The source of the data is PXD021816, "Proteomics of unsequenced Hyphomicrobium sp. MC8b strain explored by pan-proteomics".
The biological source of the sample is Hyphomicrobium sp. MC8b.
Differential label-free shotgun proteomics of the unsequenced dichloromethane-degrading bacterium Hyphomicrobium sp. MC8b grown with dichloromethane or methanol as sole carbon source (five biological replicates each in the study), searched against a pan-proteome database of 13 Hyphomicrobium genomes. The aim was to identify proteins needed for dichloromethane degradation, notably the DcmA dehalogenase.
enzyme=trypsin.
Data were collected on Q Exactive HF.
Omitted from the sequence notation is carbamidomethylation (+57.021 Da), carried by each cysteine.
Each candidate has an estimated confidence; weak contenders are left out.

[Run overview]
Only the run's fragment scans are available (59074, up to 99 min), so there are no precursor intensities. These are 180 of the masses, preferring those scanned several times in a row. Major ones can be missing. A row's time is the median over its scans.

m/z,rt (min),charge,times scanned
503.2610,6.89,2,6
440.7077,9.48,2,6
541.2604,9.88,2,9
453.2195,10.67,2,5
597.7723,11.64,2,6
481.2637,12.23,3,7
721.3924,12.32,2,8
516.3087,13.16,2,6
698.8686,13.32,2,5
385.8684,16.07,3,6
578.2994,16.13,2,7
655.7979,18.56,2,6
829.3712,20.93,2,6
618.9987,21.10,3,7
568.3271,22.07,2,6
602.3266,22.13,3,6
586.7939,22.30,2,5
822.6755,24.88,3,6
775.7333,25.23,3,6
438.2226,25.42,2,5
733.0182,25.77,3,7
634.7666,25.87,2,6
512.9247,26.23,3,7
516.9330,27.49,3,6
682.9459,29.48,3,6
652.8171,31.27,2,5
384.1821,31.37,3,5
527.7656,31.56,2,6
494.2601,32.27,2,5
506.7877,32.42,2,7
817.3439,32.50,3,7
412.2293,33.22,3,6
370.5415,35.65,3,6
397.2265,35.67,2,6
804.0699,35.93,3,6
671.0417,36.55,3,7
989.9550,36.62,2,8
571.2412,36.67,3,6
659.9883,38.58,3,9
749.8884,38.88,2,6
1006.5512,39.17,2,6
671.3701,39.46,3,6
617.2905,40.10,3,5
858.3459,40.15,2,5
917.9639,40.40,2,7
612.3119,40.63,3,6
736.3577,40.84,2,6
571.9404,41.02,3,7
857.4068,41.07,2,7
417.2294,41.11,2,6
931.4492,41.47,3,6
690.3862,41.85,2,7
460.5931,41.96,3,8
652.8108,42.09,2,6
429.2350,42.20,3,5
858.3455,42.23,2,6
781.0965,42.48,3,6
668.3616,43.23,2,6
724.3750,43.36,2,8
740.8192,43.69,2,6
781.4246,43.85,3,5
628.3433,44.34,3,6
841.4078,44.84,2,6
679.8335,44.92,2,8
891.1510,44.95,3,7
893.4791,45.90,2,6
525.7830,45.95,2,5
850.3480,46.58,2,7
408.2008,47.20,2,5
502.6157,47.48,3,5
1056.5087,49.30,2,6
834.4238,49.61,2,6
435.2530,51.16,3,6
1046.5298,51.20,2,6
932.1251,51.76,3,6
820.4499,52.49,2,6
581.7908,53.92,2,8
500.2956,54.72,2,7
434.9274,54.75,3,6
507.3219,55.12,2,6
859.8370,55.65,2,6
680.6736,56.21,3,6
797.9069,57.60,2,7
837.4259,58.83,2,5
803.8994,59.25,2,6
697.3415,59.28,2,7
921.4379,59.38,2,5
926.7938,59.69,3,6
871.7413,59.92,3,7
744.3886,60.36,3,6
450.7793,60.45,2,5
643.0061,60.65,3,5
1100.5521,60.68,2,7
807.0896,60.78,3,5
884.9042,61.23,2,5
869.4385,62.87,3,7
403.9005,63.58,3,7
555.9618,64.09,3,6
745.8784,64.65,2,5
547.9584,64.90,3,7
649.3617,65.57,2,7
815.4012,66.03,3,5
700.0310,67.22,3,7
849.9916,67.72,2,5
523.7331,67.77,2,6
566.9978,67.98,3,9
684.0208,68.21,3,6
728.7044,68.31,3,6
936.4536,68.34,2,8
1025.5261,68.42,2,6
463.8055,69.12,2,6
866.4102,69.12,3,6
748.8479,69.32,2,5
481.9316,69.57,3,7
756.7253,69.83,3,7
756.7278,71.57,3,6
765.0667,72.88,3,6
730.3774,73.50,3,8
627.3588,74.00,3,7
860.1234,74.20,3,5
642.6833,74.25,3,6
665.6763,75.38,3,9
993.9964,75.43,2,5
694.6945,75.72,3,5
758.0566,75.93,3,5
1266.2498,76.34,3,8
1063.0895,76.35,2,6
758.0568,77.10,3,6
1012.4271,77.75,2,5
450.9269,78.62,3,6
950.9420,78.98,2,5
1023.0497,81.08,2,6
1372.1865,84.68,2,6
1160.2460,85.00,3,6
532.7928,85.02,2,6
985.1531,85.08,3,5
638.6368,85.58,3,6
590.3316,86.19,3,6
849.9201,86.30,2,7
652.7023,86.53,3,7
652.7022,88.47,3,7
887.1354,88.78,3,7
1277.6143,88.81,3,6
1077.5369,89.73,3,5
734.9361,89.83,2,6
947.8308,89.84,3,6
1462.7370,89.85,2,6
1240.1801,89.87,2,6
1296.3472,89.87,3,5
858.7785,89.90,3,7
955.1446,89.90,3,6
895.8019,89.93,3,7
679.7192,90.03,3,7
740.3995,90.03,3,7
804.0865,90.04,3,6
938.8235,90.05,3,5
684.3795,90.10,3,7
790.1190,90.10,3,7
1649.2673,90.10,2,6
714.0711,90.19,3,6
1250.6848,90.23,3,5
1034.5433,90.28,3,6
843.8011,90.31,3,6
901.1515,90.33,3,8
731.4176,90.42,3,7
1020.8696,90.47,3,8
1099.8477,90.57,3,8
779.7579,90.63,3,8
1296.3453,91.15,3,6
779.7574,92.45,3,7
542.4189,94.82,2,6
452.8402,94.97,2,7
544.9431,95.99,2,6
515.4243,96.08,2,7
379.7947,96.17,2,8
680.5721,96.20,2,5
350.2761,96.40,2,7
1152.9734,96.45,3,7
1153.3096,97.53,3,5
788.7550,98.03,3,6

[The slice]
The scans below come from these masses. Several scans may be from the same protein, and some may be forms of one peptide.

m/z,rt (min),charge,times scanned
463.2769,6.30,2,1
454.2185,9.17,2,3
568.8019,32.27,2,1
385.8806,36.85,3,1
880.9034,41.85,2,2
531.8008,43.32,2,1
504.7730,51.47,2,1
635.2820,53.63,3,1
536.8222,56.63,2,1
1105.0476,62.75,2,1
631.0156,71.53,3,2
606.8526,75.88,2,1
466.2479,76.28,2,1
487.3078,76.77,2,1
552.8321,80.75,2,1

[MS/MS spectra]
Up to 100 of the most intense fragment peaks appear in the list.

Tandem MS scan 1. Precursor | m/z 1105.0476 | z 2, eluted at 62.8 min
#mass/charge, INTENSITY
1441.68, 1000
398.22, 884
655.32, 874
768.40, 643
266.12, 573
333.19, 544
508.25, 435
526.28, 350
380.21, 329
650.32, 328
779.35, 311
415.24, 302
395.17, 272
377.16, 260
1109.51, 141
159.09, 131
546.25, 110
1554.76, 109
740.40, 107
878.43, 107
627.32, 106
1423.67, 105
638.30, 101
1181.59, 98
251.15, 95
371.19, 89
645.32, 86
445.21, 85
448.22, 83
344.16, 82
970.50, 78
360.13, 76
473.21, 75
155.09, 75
Possible sequences:
* FLHQELPYTTTVETTDWK (confident)
From: GTPase Era (era, A0A1I7N239, Hyphomicrobium facile)
Marked peaks:
m/z 159.09: immonium W
m/z 251.15: internal-LH
m/z 266.12: internal-HQ
m/z 333.19: y2
m/z 371.19: internal-QEL
m/z 377.16: internal-HQE-H2O
m/z 380.21: b3-H2O
m/z 395.17: internal-HQE
m/z 398.22: b3
m/z 448.22: y3
m/z 508.25: internal-LHQE
m/z 526.28: b4
m/z 627.32: a5
m/z 638.30: b5-NH3
m/z 650.32: y5
m/z 655.32: b5
m/z 768.40: b6
m/z 779.35: y6
m/z 878.43: y7
m/z 1423.67: y12-H2O
m/z 1441.68: y12
m/z 1554.76: y13

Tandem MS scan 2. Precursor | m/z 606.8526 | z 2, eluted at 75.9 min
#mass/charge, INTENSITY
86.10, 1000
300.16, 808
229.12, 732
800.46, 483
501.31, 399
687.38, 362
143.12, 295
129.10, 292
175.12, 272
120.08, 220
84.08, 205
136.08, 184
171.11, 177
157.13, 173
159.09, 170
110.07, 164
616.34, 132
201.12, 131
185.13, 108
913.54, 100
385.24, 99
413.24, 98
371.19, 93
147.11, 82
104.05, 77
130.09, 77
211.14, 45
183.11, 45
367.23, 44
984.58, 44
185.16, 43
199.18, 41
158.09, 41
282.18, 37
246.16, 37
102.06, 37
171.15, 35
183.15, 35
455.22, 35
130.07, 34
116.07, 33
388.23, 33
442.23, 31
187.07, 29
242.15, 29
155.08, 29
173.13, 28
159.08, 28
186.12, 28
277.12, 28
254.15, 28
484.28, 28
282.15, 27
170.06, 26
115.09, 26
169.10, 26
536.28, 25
Possible sequences:
* LDAIIADIAAAR (confident)
From: YfdX protein (SAMN04488557_1065, A0A1I7N219, Hyphomicrobium facile)
Marked peaks:
m/z 86.10: immonium L/I
m/z 157.13: internal-AI-CO
m/z 158.09: y1-NH3
m/z 159.08: internal-DA-CO
m/z 175.12: y1
m/z 185.13: internal-AI
m/z 187.07: internal-DA
m/z 201.12: a2
m/z 229.12: b2
m/z 246.16: y2
m/z 282.15: b3-H2O
m/z 300.16: b3
m/z 371.19: internal-ADIA
m/z 385.24: a4
m/z 388.23: y4
m/z 413.24: b4
m/z 501.31: y5
m/z 616.34: y6
m/z 687.38: y7
m/z 800.46: y8
m/z 913.54: y9
m/z 984.58: y10

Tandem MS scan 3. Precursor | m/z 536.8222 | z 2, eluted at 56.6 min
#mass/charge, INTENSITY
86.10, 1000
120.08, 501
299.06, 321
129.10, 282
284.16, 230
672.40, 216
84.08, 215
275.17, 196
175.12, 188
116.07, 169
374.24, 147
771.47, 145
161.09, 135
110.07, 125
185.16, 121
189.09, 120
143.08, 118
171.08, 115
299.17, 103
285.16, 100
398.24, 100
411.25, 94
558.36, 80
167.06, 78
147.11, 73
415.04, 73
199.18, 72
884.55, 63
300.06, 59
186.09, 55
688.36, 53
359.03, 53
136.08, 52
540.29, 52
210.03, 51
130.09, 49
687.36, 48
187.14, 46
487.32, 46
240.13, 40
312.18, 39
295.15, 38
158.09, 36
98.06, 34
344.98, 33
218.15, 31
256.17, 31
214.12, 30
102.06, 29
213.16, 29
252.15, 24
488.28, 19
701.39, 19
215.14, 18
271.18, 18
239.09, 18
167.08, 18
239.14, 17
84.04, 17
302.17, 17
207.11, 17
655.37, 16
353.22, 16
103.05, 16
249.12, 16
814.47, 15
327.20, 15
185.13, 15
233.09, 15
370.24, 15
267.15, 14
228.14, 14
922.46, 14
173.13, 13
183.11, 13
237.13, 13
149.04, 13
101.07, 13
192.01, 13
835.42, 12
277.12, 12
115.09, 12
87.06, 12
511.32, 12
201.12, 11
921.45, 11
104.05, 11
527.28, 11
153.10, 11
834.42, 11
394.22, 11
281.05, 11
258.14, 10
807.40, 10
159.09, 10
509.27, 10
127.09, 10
Possible sequences:
* STLVNALVGAK (confident)
From: GTPase Era (era, A0A1I7N239, Hyphomicrobium facile)
Marked peaks:
m/z 84.08: immonium K-NH3
m/z 86.10: immonium L/I
m/z 87.06: immonium N
m/z 129.10: y1-H2O
m/z 130.09: y1-NH3
m/z 147.11: y1
m/z 158.09: internal-NA-CO
m/z 161.09: a2
m/z 171.08: b2-H2O
m/z 185.13: internal-AL
m/z 185.16: internal-LV-CO
m/z 186.09: internal-NA
m/z 187.14: internal-TL-CO
m/z 189.09: b2
m/z 201.12: y2-NH3
m/z 213.16: internal-LV
m/z 214.12: internal-VN
m/z 215.14: internal-TL
m/z 218.15: y2
m/z 228.14: internal-VGA
m/z 258.14: y3-NH3
m/z 275.17: y3
m/z 284.16: b3-H2O
m/z 285.16: internal-VNA
m/z 299.17: internal-NAL
m/z 302.17: b3
m/z 327.20: internal-LVN
m/z 374.24: y4
m/z 398.24: internal-LVNA
m/z 487.32: y5
m/z 558.36: y6
m/z 672.40: y7
m/z 771.47: y8
m/z 884.55: y9

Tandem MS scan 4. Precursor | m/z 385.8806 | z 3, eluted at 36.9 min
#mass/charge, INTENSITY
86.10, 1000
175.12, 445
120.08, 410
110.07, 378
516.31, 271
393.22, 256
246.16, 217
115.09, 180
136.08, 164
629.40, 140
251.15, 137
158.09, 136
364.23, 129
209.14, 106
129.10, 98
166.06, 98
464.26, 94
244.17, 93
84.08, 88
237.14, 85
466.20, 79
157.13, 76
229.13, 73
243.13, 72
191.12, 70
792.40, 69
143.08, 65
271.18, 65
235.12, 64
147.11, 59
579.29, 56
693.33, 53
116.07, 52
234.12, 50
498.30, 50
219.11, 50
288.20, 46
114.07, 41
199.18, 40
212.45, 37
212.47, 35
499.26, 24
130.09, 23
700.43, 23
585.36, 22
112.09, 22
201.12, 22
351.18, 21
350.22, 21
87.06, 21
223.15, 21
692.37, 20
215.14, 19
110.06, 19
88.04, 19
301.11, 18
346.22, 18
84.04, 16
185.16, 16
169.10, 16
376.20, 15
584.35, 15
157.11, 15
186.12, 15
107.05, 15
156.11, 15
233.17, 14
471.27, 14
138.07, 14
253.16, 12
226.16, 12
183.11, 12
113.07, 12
Possible sequences:
* ILHVNDAFAR (fairly confident)
Marked peaks:
m/z 86.10: immonium L/I
m/z 87.06: immonium N
m/z 88.04: immonium D
m/z 110.07: immonium H
m/z 112.09: immonium R-NH3
m/z 120.08: immonium F
m/z 157.11: y1-H2O
m/z 158.09: y1-NH3
m/z 175.12: y1
m/z 191.12: internal-AF-CO
m/z 199.18: a2
m/z 209.14: internal-HV-CO
m/z 219.11: internal-AF
m/z 223.15: internal-LH-CO
m/z 229.13: y2-NH3
m/z 237.14: internal-HV
m/z 246.16: y2
m/z 251.15: internal-LH
m/z 301.11: internal-NDA
m/z 346.22: b3-H2O
m/z 350.22: internal-LHV
m/z 351.18: internal-HVN
m/z 364.23: b3
m/z 376.20: y3-NH3
m/z 393.22: y3
m/z 464.26: y4
m/z 466.20: internal-HVND
m/z 579.29: y5
m/z 692.37: b6
m/z 693.33: y6
m/z 792.40: y7

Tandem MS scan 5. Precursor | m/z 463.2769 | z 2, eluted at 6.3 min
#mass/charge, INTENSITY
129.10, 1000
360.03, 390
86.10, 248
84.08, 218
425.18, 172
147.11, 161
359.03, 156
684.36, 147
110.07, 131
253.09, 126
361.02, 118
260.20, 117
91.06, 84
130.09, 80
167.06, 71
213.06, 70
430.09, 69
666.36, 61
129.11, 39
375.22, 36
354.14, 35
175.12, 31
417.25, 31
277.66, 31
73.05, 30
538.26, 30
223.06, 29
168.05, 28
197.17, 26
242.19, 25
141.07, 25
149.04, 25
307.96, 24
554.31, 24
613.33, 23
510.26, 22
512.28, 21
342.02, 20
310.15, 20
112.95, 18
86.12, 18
Possible sequences:
* LKATHDLK (confident)
From: YfdX protein (SAMN04488557_1065, A0A1I7N219, Hyphomicrobium facile)
Marked peaks:
m/z 84.08: immonium K-NH3
m/z 86.10: immonium L/I
m/z 110.07: immonium H
m/z 129.10: y1-H2O
m/z 130.09: y1-NH3
m/z 147.11: y1
m/z 242.19: b2
m/z 260.20: y2
m/z 310.15: internal-ATH
m/z 354.14: internal-THD
m/z 375.22: y3
m/z 425.18: internal-ATHD
m/z 512.28: y4
m/z 613.33: y5
m/z 666.36: b6
m/z 684.36: y6

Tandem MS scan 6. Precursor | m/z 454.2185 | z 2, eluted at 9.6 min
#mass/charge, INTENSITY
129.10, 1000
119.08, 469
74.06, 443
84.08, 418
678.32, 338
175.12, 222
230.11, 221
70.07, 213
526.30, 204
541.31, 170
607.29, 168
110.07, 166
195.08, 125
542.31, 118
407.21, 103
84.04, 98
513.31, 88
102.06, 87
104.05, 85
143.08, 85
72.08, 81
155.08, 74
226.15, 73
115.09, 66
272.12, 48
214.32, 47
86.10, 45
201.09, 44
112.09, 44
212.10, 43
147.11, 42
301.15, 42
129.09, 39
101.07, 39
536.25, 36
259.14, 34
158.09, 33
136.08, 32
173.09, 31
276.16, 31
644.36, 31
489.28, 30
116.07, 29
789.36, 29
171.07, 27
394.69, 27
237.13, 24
Possible sequences:
* TQAAEMTR (confident)
From: GTPase Era (era, A0A1I7N239, Hyphomicrobium facile)
Marked peaks:
m/z 74.06: a1
m/z 84.04: immonium E-H2O
m/z 101.07: immonium Q
m/z 102.06: immonium E
m/z 104.05: immonium M
m/z 112.09: immonium R-NH3
m/z 158.09: y1-NH3
m/z 175.12: y1
m/z 212.10: b2-H2O
m/z 230.11: b2
m/z 259.14: y2-NH3
m/z 272.12: internal-AAE
m/z 276.16: y2
m/z 301.15: b3
m/z 394.69: y7-H2O++
m/z 407.21: y3
m/z 536.25: y4
m/z 607.29: y5
m/z 678.32: y6
m/z 789.36: y7-NH3

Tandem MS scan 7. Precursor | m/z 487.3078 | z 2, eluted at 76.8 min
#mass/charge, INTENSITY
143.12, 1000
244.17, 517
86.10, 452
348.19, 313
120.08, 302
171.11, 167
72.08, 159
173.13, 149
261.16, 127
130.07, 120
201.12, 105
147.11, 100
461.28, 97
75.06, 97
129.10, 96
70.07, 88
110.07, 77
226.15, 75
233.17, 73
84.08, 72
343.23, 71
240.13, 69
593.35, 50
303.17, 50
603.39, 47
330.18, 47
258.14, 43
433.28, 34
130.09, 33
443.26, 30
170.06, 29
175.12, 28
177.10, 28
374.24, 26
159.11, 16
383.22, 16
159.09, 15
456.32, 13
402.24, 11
Possible sequences:
* GISLFLVPK (confident)
From: 3-methylmercaptopropionyl-CoA dehydrogenase (SAMN04488557_2128, A0A1I7NGP7, Hyphomicrobium facile)
Marked peaks:
m/z 70.07: immonium P
m/z 72.08: immonium V
m/z 84.08: immonium K-NH3
m/z 86.10: immonium L/I
m/z 120.08: immonium F
m/z 129.10: y1-H2O
m/z 130.09: y1-NH3
m/z 143.12: a2
m/z 147.11: y1
m/z 171.11: b2
m/z 173.13: internal-IS-CO
m/z 201.12: internal-IS
m/z 226.15: y2-H2O
m/z 233.17: internal-LF-CO
m/z 240.13: b3-H2O
m/z 244.17: y2
m/z 258.14: b3
m/z 261.16: internal-LF
m/z 330.18: internal-SLF-H2O
m/z 343.23: y3
m/z 348.19: internal-SLF
m/z 374.24: internal-LFL
m/z 456.32: y4
m/z 461.28: internal-ISLF
m/z 603.39: y5

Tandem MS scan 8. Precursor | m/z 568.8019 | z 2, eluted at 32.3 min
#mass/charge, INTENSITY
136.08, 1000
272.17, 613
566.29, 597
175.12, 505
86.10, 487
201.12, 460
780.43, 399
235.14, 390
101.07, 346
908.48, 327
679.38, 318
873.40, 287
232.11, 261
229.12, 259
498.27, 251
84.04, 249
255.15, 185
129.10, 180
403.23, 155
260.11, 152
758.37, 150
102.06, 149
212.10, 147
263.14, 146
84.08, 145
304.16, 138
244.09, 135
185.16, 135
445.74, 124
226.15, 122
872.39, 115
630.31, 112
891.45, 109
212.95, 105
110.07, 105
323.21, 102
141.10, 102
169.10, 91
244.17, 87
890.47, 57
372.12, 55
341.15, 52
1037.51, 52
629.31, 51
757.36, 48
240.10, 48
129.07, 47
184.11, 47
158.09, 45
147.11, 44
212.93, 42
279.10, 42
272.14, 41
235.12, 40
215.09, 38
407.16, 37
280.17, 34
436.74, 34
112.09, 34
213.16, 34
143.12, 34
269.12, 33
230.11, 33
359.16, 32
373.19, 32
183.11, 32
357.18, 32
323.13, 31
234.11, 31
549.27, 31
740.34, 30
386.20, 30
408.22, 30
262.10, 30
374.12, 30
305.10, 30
Possible sequences:
* VEQTIYVER (confident)
From: GTPase Era (era, A0A1I7N239, Hyphomicrobium facile)
Marked peaks:
m/z 84.04: immonium E-H2O
m/z 86.10: immonium L/I
m/z 101.07: immonium Q
m/z 102.06: immonium E
m/z 112.09: immonium R-NH3
m/z 136.08: immonium Y
m/z 158.09: y1-NH3
m/z 175.12: y1
m/z 201.12: a2
m/z 212.10: internal-QT-H2O
m/z 229.12: b2
m/z 230.11: internal-QT
m/z 235.14: internal-YV-CO
m/z 263.14: internal-YV
m/z 304.16: y2
m/z 341.15: internal-EQT-H2O
m/z 357.18: b3
m/z 359.16: internal-EQT
m/z 403.23: y3
m/z 445.74: y7-H2O++
m/z 549.27: y4-NH3
m/z 566.29: y4
m/z 679.38: y5
m/z 780.43: y6
m/z 890.47: y7-H2O
m/z 891.45: y7-NH3
m/z 908.48: y7

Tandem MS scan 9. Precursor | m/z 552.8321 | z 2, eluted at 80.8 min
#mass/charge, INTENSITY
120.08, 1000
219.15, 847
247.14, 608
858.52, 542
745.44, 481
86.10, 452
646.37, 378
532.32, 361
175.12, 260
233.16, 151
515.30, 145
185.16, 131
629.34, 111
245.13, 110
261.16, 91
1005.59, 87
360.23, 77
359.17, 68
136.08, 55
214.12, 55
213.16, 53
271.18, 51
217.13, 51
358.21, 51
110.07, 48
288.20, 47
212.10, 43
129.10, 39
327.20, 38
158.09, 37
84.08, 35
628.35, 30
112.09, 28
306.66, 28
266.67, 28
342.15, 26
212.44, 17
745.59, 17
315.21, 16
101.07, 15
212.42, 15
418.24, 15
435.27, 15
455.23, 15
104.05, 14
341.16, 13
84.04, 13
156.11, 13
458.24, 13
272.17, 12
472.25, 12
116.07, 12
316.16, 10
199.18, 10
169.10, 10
Possible sequences:
* VFLVNPFIR (confident)
From: Fatty acid desaturase (SAMN04488557_0952, A0A1I7N0M9, Hyphomicrobium facile)
Marked peaks:
m/z 86.10: immonium L/I
m/z 112.09: immonium R-NH3
m/z 120.08: immonium F
m/z 158.09: y1-NH3
m/z 175.12: y1
m/z 185.16: internal-LV-CO
m/z 212.10: internal-NP
m/z 213.16: internal-LV
m/z 214.12: internal-VN
m/z 217.13: internal-PF-CO
m/z 219.15: a2
m/z 233.16: internal-FL-CO
m/z 245.13: internal-PF
m/z 247.14: b2
m/z 261.16: internal-FL
m/z 266.67: y4++
m/z 271.18: y2-NH3
m/z 288.20: y2
m/z 327.20: internal-LVN
m/z 358.21: internal-PFI
m/z 359.17: internal-NPF
m/z 360.23: b3
m/z 418.24: y3-NH3
m/z 435.27: y3
m/z 458.24: internal-VNPF
m/z 472.25: internal-NPFI
m/z 515.30: y4-NH3
m/z 532.32: y4
m/z 629.34: y5-NH3
m/z 646.37: y5
m/z 745.44: y6
m/z 858.52: y7
m/z 1005.59: y8

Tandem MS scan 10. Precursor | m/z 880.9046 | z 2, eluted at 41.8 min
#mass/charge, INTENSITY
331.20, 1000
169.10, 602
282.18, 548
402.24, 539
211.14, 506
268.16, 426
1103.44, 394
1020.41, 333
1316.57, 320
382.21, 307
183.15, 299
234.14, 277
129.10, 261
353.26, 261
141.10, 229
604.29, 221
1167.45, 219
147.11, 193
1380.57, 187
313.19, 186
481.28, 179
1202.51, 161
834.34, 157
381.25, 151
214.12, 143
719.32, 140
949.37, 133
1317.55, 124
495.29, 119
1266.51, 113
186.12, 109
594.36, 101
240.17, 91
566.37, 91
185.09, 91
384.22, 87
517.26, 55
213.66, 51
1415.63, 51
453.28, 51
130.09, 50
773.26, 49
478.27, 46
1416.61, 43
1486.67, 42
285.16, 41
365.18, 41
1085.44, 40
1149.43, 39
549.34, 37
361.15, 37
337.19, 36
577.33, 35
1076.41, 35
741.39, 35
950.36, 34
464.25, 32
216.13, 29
Possible sequences: unknown

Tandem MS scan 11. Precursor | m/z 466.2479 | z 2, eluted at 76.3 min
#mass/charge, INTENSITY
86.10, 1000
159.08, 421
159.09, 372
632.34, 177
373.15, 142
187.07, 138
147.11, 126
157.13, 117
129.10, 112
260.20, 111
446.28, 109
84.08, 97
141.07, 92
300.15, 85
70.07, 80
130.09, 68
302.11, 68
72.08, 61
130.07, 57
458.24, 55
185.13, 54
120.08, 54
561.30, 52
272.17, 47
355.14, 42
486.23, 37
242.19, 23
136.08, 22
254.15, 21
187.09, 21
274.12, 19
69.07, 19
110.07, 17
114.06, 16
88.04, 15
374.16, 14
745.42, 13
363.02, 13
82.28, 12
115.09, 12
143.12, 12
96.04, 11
Possible sequences:
* DAIADWLK (confident)
From: YfdX protein (SAMN04488557_1065, A0A1I7N219, Hyphomicrobium facile)
Marked peaks:
m/z 84.08: immonium K-NH3
m/z 86.10: immonium L/I
m/z 88.04: a1
m/z 129.10: y1-H2O
m/z 130.09: y1-NH3
m/z 147.11: y1
m/z 157.13: internal-AI-CO
m/z 159.08: a2
m/z 159.09: immonium W
m/z 185.13: internal-AI
m/z 187.07: b2
m/z 242.19: y2-H2O
m/z 260.20: y2
m/z 274.12: internal-DW-CO
m/z 300.15: b3
m/z 302.11: internal-DW
m/z 373.15: internal-ADW
m/z 446.28: y3
m/z 486.23: internal-IADW
m/z 561.30: y4
m/z 632.34: y5
m/z 745.42: y6

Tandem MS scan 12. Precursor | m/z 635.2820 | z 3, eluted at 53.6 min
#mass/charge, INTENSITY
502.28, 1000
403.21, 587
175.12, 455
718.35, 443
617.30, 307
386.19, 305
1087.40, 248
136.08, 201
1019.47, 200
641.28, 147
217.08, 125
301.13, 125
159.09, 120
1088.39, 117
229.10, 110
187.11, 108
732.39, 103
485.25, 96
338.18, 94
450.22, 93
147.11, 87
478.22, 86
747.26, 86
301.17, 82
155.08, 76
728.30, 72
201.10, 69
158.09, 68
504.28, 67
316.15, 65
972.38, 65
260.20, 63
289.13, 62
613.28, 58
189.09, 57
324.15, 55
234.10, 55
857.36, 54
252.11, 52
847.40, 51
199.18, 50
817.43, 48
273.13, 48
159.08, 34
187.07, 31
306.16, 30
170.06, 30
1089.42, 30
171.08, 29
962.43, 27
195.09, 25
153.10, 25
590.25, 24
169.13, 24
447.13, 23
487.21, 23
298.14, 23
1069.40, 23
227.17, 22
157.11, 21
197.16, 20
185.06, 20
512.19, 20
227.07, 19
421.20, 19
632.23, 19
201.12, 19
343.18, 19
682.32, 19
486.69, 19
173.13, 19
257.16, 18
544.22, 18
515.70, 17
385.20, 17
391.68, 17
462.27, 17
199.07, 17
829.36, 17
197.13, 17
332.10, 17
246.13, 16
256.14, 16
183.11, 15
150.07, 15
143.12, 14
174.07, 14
Possible sequences:
* GPWHYSEDDVTDVPMR (confident)
From: GTPase Era (era, A0A1I7N239, Hyphomicrobium facile)
Marked peaks:
m/z 136.08: immonium Y
m/z 155.08: b2
m/z 157.11: y1-H2O
m/z 158.09: y1-NH3
m/z 159.09: immonium W
m/z 169.13: internal-VP-CO
m/z 173.13: internal-VT-CO
m/z 175.12: y1
m/z 183.11: internal-VT-H2O
m/z 189.09: internal-SE-CO
m/z 197.13: internal-VP
m/z 199.07: internal-SE-H2O
m/z 201.10: internal-PM-CO
m/z 201.12: internal-VT
m/z 217.08: internal-SE
m/z 229.10: internal-PM
m/z 273.13: internal-HY-CO
m/z 289.13: y2-NH3
m/z 301.13: internal-HY
m/z 306.16: y2
m/z 324.15: internal-WH
m/z 385.20: y3-H2O
m/z 386.19: y3-NH3
m/z 403.21: y3
m/z 421.20: internal-PWH
m/z 447.13: internal-SEDD
m/z 450.22: a4
m/z 478.22: b4
m/z 485.25: y4-NH3
m/z 486.69: b8++
m/z 487.21: internal-WHY
m/z 502.28: y4
m/z 544.22: b9++
m/z 613.28: a5
m/z 617.30: y5
m/z 641.28: b5
m/z 718.35: y6
m/z 728.30: b6
m/z 817.43: y7
m/z 829.36: a7
m/z 857.36: b7
m/z 972.38: b8
m/z 1069.40: b9-H2O
m/z 1087.40: b9

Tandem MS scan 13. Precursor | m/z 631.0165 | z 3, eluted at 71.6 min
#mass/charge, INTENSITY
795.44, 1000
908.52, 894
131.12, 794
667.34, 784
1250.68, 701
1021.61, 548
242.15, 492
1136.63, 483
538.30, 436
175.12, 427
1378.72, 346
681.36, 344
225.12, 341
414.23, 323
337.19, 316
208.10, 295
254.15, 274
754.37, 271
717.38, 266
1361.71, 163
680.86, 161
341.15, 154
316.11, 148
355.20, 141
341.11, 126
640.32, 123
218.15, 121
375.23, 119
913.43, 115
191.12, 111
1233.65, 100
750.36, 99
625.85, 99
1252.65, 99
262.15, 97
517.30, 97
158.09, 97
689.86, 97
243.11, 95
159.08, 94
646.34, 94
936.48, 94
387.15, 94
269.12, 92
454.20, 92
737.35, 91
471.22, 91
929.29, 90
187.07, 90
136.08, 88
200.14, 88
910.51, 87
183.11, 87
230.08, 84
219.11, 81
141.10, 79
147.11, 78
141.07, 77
Possible sequences: unidentified

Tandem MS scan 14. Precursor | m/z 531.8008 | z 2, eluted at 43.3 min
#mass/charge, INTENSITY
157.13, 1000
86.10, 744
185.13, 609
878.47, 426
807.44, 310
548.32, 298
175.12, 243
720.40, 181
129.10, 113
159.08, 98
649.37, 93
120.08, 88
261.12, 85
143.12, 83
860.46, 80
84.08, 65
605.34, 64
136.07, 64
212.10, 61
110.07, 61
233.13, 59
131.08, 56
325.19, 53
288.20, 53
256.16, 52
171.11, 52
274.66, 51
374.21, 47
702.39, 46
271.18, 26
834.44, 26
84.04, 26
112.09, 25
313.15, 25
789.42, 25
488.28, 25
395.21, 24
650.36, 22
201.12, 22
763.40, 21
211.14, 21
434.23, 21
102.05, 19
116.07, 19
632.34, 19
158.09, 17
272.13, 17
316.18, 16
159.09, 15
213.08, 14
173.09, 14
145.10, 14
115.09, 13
Possible sequences:
* ALASATP[Oxidation]FLR (leaning)
From: 3-methylmercaptopropionyl-CoA dehydrogenase (SAMN04488557_2128, A0A1I7NGP7, Hyphomicrobium facile), if the peptide is right
Marked peaks:
m/z 86.10: immonium L/I
m/z 112.09: immonium R-NH3
m/z 120.08: immonium F
m/z 131.08: internal-AS-CO
m/z 145.10: internal-AT-CO
m/z 157.13: a2
m/z 158.09: y1-NH3
m/z 159.08: internal-AS
m/z 173.09: internal-AT
m/z 175.12: y1
m/z 185.13: b2
m/z 233.13: internal-P[Oxidation]F-CO
m/z 256.16: b3
m/z 261.12: internal-P[Oxidation]F
m/z 271.18: y2-NH3
m/z 288.20: y2
m/z 316.18: y5-H2O++
m/z 325.19: y5++
m/z 374.21: internal-P[Oxidation]FL
m/z 395.21: y7-H2O++
m/z 548.32: y4
m/z 632.34: y5-NH3
m/z 649.37: y5
m/z 702.39: y6-H2O
m/z 720.40: y6
m/z 789.42: y7-H2O
m/z 807.44: y7
m/z 860.46: y8-H2O
m/z 878.47: y8

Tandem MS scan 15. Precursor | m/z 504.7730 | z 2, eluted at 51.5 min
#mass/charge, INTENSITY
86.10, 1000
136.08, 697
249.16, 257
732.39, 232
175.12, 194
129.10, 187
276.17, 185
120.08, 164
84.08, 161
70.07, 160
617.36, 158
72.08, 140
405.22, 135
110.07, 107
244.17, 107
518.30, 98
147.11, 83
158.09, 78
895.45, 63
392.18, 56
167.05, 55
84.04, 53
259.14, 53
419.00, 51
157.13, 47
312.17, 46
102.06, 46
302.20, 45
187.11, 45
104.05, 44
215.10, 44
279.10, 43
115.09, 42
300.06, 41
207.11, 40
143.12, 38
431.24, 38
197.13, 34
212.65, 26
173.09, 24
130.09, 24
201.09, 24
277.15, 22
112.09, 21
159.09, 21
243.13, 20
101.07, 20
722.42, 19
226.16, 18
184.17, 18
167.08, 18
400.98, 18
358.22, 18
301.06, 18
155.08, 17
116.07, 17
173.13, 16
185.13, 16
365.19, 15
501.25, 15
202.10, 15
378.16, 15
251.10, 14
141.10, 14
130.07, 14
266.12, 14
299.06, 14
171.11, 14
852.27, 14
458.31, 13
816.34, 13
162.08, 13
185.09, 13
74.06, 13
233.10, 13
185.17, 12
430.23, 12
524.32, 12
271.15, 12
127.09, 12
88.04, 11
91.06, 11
Possible sequences:
* LYDVLETR (confident)
From: DUF4384 domain-containing protein (HYPDE_31113, N0B6P5, Hyphomicrobium denitrificans)
Marked peaks:
m/z 72.08: immonium V
m/z 74.06: immonium T
m/z 84.04: immonium E-H2O
m/z 86.10: immonium L/I
m/z 88.04: immonium D
m/z 102.06: immonium E
m/z 112.09: immonium R-NH3
m/z 136.08: immonium Y
m/z 158.09: y1-NH3
m/z 175.12: y1
m/z 187.11: internal-DV-CO
m/z 215.10: internal-DV
m/z 243.13: internal-LE
m/z 249.16: a2
m/z 251.10: internal-YD-CO
m/z 259.14: b2-H2O
m/z 276.17: y2
m/z 277.15: b2
m/z 279.10: internal-YD
m/z 378.16: internal-YDV
m/z 392.18: b3
m/z 518.30: y4
m/z 617.36: y5
m/z 732.39: y6
m/z 895.45: y7

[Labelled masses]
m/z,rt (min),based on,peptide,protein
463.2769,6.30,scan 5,LKATHDLK,YfdX protein (A0A1I7N219)
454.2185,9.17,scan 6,TQAAEMTR,era
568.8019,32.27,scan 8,VEQTIYVER,era
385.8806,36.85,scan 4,ILHVNDAFAR,-
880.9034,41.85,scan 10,unknown,-
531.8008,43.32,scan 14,ALASATP[Oxidation]FLR (uncertain),"3-methylmercaptopropionyl-CoA dehydrogenase (A0A1I7NGP7), if the peptide is right"
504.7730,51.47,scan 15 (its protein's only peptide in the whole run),LYDVLETR,DUF4384 domain-containing protein (N0B6P5) (rests on one peptide)
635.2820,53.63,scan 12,GPWHYSEDDVTDVPMR,era
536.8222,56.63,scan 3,STLVNALVGAK,era
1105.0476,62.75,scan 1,FLHQELPYTTTVETTDWK,era
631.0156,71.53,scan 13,unknown,-
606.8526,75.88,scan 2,LDAIIADIAAAR,YfdX protein (A0A1I7N219)
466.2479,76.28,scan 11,DAIADWLK,YfdX protein (A0A1I7N219)
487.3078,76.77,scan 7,GISLFLVPK,3-methylmercaptopropionyl-CoA dehydrogenase (A0A1I7NGP7)
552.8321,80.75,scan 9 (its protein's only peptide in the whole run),VFLVNPFIR,Fatty acid desaturase (A0A1I7N0M9) (rests on one peptide)

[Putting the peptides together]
- Scans 1, 3, 6, 8 and 12: 5 peptides of GTPase Era (era, A0A1I7N239, Hyphomicrobium facile). These scans cover residues 32-42, 186-209, 215-232 and 241-249 of its 312 residues.
- Scans 2, 5 and 11: 3 peptides of YfdX protein (SAMN04488557_1065, A0A1I7N219, Hyphomicrobium facile). These scans cover residues 33-40, 314-325 and 377-384 of its 446 residues.